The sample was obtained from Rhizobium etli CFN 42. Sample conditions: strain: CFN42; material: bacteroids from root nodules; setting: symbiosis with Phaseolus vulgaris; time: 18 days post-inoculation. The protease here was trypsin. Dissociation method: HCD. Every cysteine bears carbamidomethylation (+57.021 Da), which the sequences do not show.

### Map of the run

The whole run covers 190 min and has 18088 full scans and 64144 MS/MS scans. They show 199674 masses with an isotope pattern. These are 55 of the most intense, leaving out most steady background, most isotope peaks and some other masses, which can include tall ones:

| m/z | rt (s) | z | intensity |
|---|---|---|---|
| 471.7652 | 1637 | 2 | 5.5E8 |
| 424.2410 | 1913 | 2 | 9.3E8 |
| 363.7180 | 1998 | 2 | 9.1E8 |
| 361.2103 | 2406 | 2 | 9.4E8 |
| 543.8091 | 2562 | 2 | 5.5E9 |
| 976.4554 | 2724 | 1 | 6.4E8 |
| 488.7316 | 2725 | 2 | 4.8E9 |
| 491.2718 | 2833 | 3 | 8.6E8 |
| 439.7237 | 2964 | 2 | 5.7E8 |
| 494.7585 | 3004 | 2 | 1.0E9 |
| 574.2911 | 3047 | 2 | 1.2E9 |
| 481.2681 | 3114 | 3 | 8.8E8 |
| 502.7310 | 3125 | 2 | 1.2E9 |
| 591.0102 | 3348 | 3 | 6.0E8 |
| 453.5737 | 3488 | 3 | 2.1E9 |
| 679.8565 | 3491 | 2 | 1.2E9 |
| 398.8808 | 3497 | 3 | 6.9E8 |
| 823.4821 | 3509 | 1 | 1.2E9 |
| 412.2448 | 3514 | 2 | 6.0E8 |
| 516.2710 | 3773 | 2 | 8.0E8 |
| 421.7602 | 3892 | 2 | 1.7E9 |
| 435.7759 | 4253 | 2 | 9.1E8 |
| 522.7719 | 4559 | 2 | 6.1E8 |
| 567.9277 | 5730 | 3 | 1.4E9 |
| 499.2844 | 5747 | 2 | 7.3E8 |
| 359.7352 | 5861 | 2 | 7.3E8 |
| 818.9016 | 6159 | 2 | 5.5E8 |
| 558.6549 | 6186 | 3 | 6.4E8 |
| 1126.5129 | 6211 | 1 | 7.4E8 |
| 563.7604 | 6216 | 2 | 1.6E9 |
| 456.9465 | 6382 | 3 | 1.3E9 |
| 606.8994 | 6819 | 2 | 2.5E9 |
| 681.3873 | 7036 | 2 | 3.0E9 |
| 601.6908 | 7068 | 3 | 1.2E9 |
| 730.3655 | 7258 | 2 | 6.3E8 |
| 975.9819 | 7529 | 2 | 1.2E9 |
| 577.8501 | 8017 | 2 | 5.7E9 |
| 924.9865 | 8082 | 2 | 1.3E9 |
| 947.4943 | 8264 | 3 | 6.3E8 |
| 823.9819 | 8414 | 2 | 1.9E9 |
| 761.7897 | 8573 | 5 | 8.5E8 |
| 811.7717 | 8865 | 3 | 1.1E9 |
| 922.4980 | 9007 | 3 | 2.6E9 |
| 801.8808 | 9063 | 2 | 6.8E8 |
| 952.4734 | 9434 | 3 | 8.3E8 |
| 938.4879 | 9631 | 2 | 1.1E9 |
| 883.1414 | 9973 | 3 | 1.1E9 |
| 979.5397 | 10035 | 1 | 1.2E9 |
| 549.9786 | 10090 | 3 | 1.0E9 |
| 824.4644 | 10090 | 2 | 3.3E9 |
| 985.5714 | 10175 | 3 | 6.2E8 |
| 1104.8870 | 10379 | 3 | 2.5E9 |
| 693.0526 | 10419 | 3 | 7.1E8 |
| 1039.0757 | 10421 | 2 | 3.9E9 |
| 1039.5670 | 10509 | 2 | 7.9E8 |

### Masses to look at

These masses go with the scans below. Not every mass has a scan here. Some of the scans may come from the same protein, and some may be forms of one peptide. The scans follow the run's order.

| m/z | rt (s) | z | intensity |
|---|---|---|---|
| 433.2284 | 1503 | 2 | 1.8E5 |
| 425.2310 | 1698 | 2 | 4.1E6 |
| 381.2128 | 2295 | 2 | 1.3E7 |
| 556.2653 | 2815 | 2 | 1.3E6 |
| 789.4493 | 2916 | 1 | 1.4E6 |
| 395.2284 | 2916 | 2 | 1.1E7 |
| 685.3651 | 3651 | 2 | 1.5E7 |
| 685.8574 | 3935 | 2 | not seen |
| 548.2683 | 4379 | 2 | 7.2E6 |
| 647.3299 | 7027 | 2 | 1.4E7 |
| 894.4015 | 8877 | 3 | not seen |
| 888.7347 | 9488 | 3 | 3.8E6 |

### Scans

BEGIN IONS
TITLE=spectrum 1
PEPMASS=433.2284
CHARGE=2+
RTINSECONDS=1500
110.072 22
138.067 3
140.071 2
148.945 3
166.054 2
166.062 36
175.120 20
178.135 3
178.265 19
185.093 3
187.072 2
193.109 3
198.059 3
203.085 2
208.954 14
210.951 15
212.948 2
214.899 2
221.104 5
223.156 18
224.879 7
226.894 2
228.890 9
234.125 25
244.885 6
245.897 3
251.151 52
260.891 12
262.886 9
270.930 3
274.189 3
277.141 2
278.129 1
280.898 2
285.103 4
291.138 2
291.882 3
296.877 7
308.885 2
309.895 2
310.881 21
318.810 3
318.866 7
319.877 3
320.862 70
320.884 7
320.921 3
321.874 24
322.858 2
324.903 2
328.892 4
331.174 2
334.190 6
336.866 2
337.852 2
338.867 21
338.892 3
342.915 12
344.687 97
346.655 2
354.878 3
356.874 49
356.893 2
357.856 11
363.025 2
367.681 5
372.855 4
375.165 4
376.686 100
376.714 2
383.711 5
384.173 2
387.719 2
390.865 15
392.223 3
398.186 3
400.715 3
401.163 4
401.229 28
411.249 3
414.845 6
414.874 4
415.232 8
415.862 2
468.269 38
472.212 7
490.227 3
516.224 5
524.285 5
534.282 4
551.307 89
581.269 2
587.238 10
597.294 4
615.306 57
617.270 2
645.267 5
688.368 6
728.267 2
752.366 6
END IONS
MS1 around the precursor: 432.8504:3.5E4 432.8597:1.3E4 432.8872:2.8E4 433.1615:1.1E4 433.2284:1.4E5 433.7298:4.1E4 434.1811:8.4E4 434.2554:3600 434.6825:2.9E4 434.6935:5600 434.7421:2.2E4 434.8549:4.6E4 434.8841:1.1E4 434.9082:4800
ID: IHM(ox)GHVR, probability 99%
Fragment ions: y(6)++ 376.69, y(6)-CH4SO++ 344.69, y(5)-CH4SO 551.31, y(5) 615.31, b(2) 251.15, y(4) 468.27, precursor-CH4SO++ 401.23, imm(H) 110.07, y(1) 175.12, a(2) 223.16, y(6) 752.37, y(6)-CH4SO 688.37, b(3)-CH4SO 334.19, y(3) 411.25, b(3) 398.19, y(2) 274.19

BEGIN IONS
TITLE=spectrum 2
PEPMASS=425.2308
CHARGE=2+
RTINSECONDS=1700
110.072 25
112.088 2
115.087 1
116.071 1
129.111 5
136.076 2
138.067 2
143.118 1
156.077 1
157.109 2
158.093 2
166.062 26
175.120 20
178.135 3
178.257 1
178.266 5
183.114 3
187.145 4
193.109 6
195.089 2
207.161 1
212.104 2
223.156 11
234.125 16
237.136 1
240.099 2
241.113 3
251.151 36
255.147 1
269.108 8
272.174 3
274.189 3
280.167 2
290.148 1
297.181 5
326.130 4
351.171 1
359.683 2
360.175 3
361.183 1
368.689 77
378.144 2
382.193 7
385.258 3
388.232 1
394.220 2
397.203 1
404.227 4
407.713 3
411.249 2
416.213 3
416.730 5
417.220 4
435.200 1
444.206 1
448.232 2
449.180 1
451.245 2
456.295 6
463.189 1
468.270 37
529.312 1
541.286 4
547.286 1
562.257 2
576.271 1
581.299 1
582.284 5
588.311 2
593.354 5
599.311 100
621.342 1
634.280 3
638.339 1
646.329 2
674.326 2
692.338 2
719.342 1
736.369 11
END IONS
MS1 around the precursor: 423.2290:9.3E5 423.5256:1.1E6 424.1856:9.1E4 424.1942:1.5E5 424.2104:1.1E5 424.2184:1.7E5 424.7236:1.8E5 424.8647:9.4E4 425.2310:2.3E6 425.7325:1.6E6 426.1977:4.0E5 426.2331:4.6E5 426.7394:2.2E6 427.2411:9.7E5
Relative to scan 1, the neutral mass is about 16.00 Da lighter. Shared peaks include scan 1's b(2), y(1), y(2), y(3) and y(4). Shifted by that mass, divided by the ion's charge: that scan's b(3) to 382.19, y(5) to 599.31, y(6) to 736.37, y(6)++ to 368.69.
ID: IHMGHVR, probability 99%
Fragment ions: y(5) 599.31, y(6)++ 368.69, y(4) 468.27, b(2) 251.15, imm(H) 110.07, y(1) 175.12, a(2) 223.16, y(6) 736.37, int(HM) 269.11, b(3) 382.19, y(5)-NH3 582.28, int(HMG) 326.13, y(2) 274.19, int(HM-CO) 241.11, y(6)-NH3++ 360.18, y(1)-NH3 158.09, y(3) 411.25, int(GH) 195.09, y(3)-NH3 394.22, y(4)-NH3 451.25, y(1)-H2O 157.11, imm(R-NH3) 112.09, b(5) 576.27, int(HV) 237.14, int(HMGH) 463.19, y(6)-NH3 719.34

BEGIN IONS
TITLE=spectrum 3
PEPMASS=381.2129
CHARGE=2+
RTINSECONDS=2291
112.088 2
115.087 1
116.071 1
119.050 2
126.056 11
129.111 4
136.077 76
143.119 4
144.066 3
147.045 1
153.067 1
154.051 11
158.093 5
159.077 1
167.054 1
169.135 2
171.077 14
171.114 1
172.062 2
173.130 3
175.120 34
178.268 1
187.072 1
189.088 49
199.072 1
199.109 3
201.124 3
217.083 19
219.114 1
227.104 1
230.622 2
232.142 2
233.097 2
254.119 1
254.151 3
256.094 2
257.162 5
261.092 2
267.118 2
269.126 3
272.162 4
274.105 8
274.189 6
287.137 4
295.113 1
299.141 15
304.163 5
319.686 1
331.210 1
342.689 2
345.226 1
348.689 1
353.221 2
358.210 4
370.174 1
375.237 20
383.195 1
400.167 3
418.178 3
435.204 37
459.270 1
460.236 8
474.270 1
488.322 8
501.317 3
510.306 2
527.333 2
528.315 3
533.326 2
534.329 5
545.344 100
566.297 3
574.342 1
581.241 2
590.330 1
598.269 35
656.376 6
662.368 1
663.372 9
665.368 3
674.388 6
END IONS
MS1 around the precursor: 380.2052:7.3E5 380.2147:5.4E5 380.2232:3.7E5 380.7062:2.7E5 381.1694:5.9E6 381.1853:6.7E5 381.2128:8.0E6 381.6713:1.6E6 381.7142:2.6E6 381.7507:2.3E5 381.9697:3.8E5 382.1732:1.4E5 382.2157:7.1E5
ID: SEGLTVR, probability 99%
Fragment ions: y(5) 545.34, a(2) 189.09, y(1) 175.12, y(3) 375.24, b(2) 217.08, b(3) 274.11, y(4) 488.32, y(2) 274.19, y(6) 674.39, y(6)-H2O 656.38, y(2)-NH3 257.16, y(1)-NH3 158.09, int(GLT) 272.16, y(3)-NH3 358.21, int(GL-CO) 143.12, int(TV) 201.12, int(GLT-H2O) 254.15, y(5)-NH3 528.32, int(TV-CO) 173.13, y(5)-H2O 527.33, b(3)-H2O 256.09, imm(R-NH3) 112.09, b(2)-H2O 199.07, int(EG) 187.07, int(EG-CO) 159.08, int(GL) 171.11

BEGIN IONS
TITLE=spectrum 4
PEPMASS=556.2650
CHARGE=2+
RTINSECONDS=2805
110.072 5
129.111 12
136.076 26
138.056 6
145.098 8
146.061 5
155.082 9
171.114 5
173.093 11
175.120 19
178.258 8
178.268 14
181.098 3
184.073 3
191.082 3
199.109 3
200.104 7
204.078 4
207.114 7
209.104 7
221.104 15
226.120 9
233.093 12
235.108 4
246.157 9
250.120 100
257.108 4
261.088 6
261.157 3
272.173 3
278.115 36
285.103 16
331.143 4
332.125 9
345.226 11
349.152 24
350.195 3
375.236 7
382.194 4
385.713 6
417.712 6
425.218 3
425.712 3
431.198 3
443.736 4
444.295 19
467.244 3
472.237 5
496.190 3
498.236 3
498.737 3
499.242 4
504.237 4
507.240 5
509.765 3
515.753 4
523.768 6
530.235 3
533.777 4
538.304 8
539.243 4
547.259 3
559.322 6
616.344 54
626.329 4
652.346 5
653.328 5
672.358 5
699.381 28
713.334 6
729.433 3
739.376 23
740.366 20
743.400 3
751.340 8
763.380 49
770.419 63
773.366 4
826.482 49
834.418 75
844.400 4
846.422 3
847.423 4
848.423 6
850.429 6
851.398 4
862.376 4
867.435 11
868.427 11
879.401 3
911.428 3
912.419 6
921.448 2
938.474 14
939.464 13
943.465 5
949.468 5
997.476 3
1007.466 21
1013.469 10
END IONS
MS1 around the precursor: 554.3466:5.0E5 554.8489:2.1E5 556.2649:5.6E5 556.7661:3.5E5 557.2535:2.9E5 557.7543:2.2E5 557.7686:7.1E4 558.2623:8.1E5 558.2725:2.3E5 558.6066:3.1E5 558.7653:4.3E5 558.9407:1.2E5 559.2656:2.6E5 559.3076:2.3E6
ID: NYAM(ox)GDVVAR, probability 99%
Fragment ions: a(2) 250.12, y(8) 834.42, y(8)-CH4SO 770.42, y(6) 616.34, y(7) 763.38, b(2) 278.12, y(7)-CH4SO 699.38, imm(Y) 136.08, b(3) 349.15, y(1) 175.12, y(4) 444.30, y(3) 345.23, y(2) 246.16, b(3)-NH3 332.13, int(YA-CO) 207.11, y(5) 559.32, b(2)-NH3 261.09, y(8)++ 417.71, y(8)-CH4SO++ 385.71, int(VA) 171.11, int(YA) 235.11, y(9)++ 499.24, b(3)-H2O 331.14, y(7)++ 382.19, precursor-H2O++ 547.26, b(4) 496.19, y(9)-CH4SO++ 467.24, y(7)-CH4SO++ 350.20, y(9) 997.48

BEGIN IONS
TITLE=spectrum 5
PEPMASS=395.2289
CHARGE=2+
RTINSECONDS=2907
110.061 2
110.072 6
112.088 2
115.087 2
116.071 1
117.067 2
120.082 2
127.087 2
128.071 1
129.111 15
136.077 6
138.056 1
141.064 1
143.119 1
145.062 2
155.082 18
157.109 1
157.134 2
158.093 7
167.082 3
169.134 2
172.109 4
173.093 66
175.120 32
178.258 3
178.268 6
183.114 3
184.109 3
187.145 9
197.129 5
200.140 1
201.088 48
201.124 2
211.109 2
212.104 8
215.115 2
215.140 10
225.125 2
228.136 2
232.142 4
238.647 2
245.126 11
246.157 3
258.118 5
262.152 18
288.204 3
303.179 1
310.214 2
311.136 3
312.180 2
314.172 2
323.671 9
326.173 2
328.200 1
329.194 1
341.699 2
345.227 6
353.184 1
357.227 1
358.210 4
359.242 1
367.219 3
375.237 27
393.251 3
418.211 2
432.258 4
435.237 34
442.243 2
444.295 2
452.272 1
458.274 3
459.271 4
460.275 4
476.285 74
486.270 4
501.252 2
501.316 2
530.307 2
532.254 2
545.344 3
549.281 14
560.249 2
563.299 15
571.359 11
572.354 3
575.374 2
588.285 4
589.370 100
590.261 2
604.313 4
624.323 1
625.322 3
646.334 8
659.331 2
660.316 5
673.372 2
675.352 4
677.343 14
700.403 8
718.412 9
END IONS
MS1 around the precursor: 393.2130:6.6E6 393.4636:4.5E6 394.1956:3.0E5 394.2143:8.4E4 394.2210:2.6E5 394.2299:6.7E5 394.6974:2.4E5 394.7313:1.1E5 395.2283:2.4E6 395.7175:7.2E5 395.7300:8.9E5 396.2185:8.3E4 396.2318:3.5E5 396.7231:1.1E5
ID: AELTISR, probability 98%
Fragment ions: y(5) 589.37, y(4) 476.29, a(2) 173.09, b(2) 201.09, y(1) 175.12, y(3) 375.24, y(2) 262.15, y(2)-NH3 245.13, y(5)-H2O 571.36, int(LT) 215.14, int(LT-CO) 187.15, y(6) 718.41, y(6)-H2O 700.40, y(1)-NH3 158.09, int(LT-H2O) 197.13, y(3)-NH3 358.21, y(4)-H2O 458.27, int(IS-H2O) 183.11, int(IS) 201.12, b(3) 314.17, imm(R-NH3) 112.09, y(4)++ 238.65, y(3)-H2O 357.23, y(1)-H2O 157.11

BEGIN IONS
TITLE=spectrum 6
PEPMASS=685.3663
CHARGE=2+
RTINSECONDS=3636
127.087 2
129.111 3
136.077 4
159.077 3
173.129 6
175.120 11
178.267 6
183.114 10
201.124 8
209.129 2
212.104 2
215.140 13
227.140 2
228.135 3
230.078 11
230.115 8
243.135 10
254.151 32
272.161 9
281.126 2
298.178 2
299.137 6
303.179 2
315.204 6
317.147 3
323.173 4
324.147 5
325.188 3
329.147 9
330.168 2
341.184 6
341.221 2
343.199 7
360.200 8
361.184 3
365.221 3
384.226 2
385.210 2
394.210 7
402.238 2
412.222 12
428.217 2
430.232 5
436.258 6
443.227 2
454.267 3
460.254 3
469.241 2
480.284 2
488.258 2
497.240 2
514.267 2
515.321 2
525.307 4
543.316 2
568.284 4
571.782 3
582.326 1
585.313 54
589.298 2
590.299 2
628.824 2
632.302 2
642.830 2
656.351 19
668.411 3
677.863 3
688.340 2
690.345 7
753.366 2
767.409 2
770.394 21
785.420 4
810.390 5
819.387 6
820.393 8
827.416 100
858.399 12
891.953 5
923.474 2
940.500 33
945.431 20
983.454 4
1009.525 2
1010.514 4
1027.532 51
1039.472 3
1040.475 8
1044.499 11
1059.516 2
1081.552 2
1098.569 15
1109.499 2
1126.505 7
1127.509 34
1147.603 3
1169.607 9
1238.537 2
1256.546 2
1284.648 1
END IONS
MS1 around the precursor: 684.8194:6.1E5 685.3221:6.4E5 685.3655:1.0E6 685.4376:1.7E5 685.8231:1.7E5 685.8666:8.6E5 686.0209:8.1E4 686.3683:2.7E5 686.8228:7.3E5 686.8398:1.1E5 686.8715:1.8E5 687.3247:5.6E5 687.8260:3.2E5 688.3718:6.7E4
ID: LSAASLGNAPQGQR, probability 99%
Fragment ions: y(8) 827.42, y(5) 585.31, y(10) 1027.53, y(9) 940.50, b(3)-H2O 254.15, y(7) 770.39, y(6) 656.35, y(11) 1098.57, b(5)-H2O 412.22, y(1) 175.12, b(2)-H2O 183.11, y(12) 1169.61, b(3) 272.16, int(SAA) 230.12, b(2) 201.12, y(3) 360.20, b(4) 343.20, a(4) 315.20, a(2) 173.13, y(8)-NH3 810.39, b(5) 430.23, y(5)-NH3 568.28, b(9) 785.42, b(6)-H2O 525.31, b(4)-H2O 325.19, int(SA) 159.08, int(SAAS) 317.15, y(10)-H2O 1009.53, y(4) 488.26, a(6) 515.32, int(SAA-H2O) 212.10, a(5) 402.24, b(6) 543.32, y(13)++ 628.82, y(10)++ 514.27, y(7)-NH3 753.37, y(9)-NH3 923.47, y(2) 303.18, b(9)-H2O 767.41, y(11)-NH3 1081.55, b(7)-H2O 582.33

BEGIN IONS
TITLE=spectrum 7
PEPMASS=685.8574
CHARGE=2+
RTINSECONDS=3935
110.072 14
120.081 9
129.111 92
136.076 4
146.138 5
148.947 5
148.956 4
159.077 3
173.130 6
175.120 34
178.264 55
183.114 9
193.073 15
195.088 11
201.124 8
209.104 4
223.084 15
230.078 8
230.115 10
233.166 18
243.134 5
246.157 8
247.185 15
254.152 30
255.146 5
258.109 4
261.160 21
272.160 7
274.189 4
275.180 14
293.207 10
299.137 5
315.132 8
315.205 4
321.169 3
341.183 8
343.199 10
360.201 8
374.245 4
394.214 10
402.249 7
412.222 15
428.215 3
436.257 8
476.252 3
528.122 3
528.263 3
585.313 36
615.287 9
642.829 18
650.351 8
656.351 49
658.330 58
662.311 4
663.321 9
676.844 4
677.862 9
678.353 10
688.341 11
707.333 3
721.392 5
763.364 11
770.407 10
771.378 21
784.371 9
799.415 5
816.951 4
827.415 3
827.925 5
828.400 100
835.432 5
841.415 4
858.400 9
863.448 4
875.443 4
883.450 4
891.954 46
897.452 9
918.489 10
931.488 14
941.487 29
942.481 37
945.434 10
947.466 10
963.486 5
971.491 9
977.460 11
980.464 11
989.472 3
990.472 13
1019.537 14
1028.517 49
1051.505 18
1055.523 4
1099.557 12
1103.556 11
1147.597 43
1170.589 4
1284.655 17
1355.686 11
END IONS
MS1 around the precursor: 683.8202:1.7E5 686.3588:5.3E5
Compared with scan 6, the neutral mass is about 0.98 Da heavier. The peaks in common include that scan's b(2), b(3), b(4), y(1), y(3), y(5) and y(6). Moved by the same mass: scan 6's y(7) to 771.38, y(8) to 828.40, y(9) to 941.49, y(10) to 1028.52, y(11) to 1099.56.
ID: LSAASLGN(deam)APQGQR, probability 99%
Fragment ions: y(8) 828.40, y(6) 656.35, y(10) 1028.52, y(5) 585.31, y(1) 175.12, b(3)-H2O 254.15, y(9) 941.49, y(7) 771.38, b(12)-NH3 1051.51, b(5)-H2O 412.22, y(11) 1099.56, b(4) 343.20, int(SAA) 230.12, b(2)-H2O 183.11, b(2) 201.12, y(3) 360.20, b(3) 272.16, a(2) 173.13, b(10) 883.45, a(4) 315.21, y(12) 1170.59

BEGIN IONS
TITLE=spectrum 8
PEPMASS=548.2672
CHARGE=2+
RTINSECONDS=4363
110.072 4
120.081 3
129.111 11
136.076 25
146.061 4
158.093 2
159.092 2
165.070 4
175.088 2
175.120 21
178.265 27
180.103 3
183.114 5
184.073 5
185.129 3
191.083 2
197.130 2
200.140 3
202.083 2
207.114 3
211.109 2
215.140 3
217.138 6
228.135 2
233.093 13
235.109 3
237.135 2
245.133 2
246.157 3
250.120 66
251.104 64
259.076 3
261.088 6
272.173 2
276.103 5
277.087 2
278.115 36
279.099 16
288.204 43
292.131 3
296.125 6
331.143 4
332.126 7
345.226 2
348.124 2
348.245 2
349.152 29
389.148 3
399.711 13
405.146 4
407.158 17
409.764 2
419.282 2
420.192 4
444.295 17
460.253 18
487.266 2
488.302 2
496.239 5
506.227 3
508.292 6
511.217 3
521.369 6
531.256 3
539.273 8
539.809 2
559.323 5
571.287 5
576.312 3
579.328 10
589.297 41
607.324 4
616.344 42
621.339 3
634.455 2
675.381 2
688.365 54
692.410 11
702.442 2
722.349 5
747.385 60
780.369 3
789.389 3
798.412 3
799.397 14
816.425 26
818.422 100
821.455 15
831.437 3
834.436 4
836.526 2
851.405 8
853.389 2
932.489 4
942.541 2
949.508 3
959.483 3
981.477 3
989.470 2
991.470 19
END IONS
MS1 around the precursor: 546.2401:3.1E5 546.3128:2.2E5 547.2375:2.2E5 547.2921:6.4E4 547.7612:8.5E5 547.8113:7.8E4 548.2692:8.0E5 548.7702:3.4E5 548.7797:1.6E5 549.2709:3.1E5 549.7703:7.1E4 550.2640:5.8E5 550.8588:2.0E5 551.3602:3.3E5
Compared with scan 4, this peptide measures about 16.00 Da lighter. The peaks in common include that scan's b(2), b(3), y(1), y(2), y(3), y(4), y(5) and y(6). Shifted by that mass: that scan's y(7) to 747.39, y(8) to 818.42, y(9) to 981.48.
ID: NYAMGDVVAR, probability 99%
Fragment ions: y(8) 818.42, a(2) 250.12, y(7) 747.39, y(6) 616.34, b(2) 278.12, b(3) 349.15, imm(Y) 136.08, y(1) 175.12, y(4) 444.30, b(3)-NH3 332.13, b(2)-NH3 261.09, y(5) 559.32, b(3)-H2O 331.14, int(YA-CO) 207.11, int(YA) 235.11, y(2) 246.16, y(9) 981.48, y(3) 345.23, y(1)-NH3 158.09

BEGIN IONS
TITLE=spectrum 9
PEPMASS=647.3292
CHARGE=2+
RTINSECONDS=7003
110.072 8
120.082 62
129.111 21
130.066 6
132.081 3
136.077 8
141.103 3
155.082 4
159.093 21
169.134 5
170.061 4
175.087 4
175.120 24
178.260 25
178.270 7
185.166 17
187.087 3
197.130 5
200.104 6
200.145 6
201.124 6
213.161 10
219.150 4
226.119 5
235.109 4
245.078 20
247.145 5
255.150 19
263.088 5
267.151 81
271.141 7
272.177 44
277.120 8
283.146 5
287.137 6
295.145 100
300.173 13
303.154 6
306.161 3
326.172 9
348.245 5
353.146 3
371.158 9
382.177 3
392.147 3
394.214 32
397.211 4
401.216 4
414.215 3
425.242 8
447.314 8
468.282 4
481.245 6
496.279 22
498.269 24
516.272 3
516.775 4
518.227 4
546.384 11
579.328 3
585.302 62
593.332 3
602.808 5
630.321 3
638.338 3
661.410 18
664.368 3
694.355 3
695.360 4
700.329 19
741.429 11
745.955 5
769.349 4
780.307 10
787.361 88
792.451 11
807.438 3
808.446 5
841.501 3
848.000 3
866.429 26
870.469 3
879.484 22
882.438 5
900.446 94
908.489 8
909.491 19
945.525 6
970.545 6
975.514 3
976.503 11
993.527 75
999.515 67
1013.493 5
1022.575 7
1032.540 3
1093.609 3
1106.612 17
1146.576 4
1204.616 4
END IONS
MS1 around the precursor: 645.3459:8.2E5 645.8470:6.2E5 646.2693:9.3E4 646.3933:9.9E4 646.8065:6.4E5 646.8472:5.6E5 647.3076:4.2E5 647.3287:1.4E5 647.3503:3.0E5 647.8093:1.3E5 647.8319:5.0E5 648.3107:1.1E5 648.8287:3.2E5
ID: FFVLSDSPPER, probability 99%
Fragment ions: b(2) 295.15, y(8) 900.45, y(7) 787.36, a(2) 267.15, y(9) 999.52, y(5) 585.30, imm(F) 120.08, b(3) 394.21, y(4) 498.27, y(1) 175.12, y(6) 700.33, int(VL-CO) 185.17, int(VL) 213.16, y(2)-NH3 287.14, int(LS) 201.12, y(4)-NH3 481.25, int(FV) 247.15, y(8)-H2O 882.44, y(7)-H2O 769.35, y(10) 1146.58, int(FV-CO) 219.15, y(3) 401.22

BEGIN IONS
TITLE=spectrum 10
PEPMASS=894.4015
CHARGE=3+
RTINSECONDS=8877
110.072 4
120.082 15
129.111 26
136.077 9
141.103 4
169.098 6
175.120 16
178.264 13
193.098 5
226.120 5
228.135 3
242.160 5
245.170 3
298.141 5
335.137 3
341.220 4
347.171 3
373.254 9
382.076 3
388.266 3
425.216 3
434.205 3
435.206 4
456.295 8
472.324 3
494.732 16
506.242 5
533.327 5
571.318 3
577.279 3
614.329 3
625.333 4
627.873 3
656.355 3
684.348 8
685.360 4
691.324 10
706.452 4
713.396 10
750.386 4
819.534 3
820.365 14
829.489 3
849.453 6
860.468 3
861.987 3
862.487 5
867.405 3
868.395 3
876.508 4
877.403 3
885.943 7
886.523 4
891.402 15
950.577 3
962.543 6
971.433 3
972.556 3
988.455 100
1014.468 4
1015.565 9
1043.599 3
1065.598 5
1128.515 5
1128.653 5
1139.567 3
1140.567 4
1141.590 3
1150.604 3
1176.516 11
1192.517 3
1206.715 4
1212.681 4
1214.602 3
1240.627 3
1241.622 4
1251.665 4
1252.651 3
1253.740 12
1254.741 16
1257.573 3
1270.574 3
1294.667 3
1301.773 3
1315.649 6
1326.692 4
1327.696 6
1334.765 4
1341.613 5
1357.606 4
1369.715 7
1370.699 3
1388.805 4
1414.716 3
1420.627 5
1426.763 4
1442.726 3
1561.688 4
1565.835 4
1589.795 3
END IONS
ID: GYNVLHPMGWDAFGM(ox)PAENAAMER picked at isotope +1, probability 55%; else GYNVLHPM(ox)GWDAFGMPAENAAMER picked at isotope +1, probability 40%
The site of the modification is ambiguous.
Fragment ions (top candidate): y(9) 988.46, y(1) 175.12, y(9)++ 494.73, imm(F) 120.08, y(8) 891.40, y(7) 820.37, y(6) 691.32, imm(Y) 136.08, b(6) 684.35, y(4) 506.24, int(PAE) 298.14, a(2) 193.10, b(12) 1341.61, y(11)-CH4SO 1128.52, imm(H) 110.07, y(3) 435.21, y(5) 577.28, b(4) 434.21, b(3) 335.14, y(11) 1192.52, y(9)-NH3 971.43, a(6) 656.36, b(11) 1270.57

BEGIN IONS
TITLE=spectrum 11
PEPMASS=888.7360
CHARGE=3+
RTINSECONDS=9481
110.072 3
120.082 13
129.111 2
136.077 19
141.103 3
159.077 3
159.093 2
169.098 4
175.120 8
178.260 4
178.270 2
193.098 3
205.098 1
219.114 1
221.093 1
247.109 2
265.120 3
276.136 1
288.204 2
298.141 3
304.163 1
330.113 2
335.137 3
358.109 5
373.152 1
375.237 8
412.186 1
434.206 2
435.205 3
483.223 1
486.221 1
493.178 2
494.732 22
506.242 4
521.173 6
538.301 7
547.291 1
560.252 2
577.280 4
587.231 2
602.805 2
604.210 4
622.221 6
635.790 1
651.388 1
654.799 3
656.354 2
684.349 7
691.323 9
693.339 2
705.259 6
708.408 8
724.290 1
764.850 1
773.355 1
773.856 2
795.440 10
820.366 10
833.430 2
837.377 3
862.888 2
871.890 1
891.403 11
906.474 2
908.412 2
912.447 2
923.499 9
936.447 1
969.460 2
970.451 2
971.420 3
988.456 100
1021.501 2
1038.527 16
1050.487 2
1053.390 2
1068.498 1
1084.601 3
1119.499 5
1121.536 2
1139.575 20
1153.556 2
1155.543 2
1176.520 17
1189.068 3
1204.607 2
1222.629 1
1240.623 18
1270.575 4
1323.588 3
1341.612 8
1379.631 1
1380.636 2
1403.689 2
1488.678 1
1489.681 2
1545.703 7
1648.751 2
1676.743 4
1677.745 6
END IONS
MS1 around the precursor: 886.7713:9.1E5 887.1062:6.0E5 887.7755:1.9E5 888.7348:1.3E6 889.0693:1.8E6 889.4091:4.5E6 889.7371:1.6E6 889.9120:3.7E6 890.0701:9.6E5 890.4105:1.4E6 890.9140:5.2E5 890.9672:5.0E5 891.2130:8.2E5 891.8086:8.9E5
ID: GYNVLHPMGWDAFGMPAENAAMER, probability 99%
Fragment ions: y(9) 988.46, y(9)++ 494.73, imm(Y) 136.08, y(11) 1176.52, imm(F) 120.08, y(8) 891.40, y(7) 820.37, y(6) 691.32, y(1) 175.12, b(12) 1341.61, b(14) 1545.70, b(6) 684.35, b(15) M+1 1677.75, y(10) 1119.50, b(15) 1676.74, y(4) 506.24, int(PA) 169.10, b(11) 1270.58, y(5) 577.28, imm(H) 110.07, y(12) 1323.59, a(2) 193.10, int(PA-CO) 141.10, int(PAE) 298.14, y(3) 435.21, b(3) 335.14, int(PMGWD) 587.23, b(4) 434.21, a(6) 656.35, b(10) 1155.54, b(9) 969.46, y(10)++ 560.25, imm(W) 159.09, b(14)++ M+1 773.86, y(9)-H2O 970.45, b(13) M+1 1489.68, b(8) 912.45, a(15) 1648.75, b(13) 1488.68, int(AFG) 276.14, int(PAEN) 412.19, int(FG) 205.10, int(PAENA) 483.22, int(WDA) 373.15, b(5) 547.29, b(11)++ 635.79, int(AF) 219.11, b(14)++ 773.36, y(9)-NH3++ 486.22, b(2) 221.09, y(2) 304.16

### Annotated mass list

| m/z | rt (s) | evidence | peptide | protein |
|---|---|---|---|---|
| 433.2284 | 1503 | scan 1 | IHM(ox)GHVR | leuS |
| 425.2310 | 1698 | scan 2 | IHMGHVR | leuS |
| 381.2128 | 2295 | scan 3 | SEGLTVR | leuS |
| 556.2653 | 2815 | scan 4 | NYAM(ox)GDVVAR | leuS |
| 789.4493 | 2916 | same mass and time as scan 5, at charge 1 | AELTISR | leuS |
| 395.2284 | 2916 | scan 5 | AELTISR | leuS |
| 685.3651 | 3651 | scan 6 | LSAASLGNAPQGQR | leuS |
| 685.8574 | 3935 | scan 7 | LSAASLGN(deam)APQGQR | leuS |
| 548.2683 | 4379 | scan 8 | NYAMGDVVAR | leuS |
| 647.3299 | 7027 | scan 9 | FFVLSDSPPER | leuS |
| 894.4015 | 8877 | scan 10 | GYNVLHPMGWDAFGM(ox)PAENAAMER picked at isotope +1 (site uncertain) | leuS |
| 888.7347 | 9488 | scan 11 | GYNVLHPMGWDAFGMPAENAAMER | leuS |

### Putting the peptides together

- Scans 1, 2, 3, 4, 5, 6, 7, 8, 9, 10 and 11: 7 peptides of Leucine--tRNA ligase (leuS, Q2K2S7). These scans cover residues 49-65, 71-94, 228-234, 412-425, 657-667 and 829-835 of its 876 residues.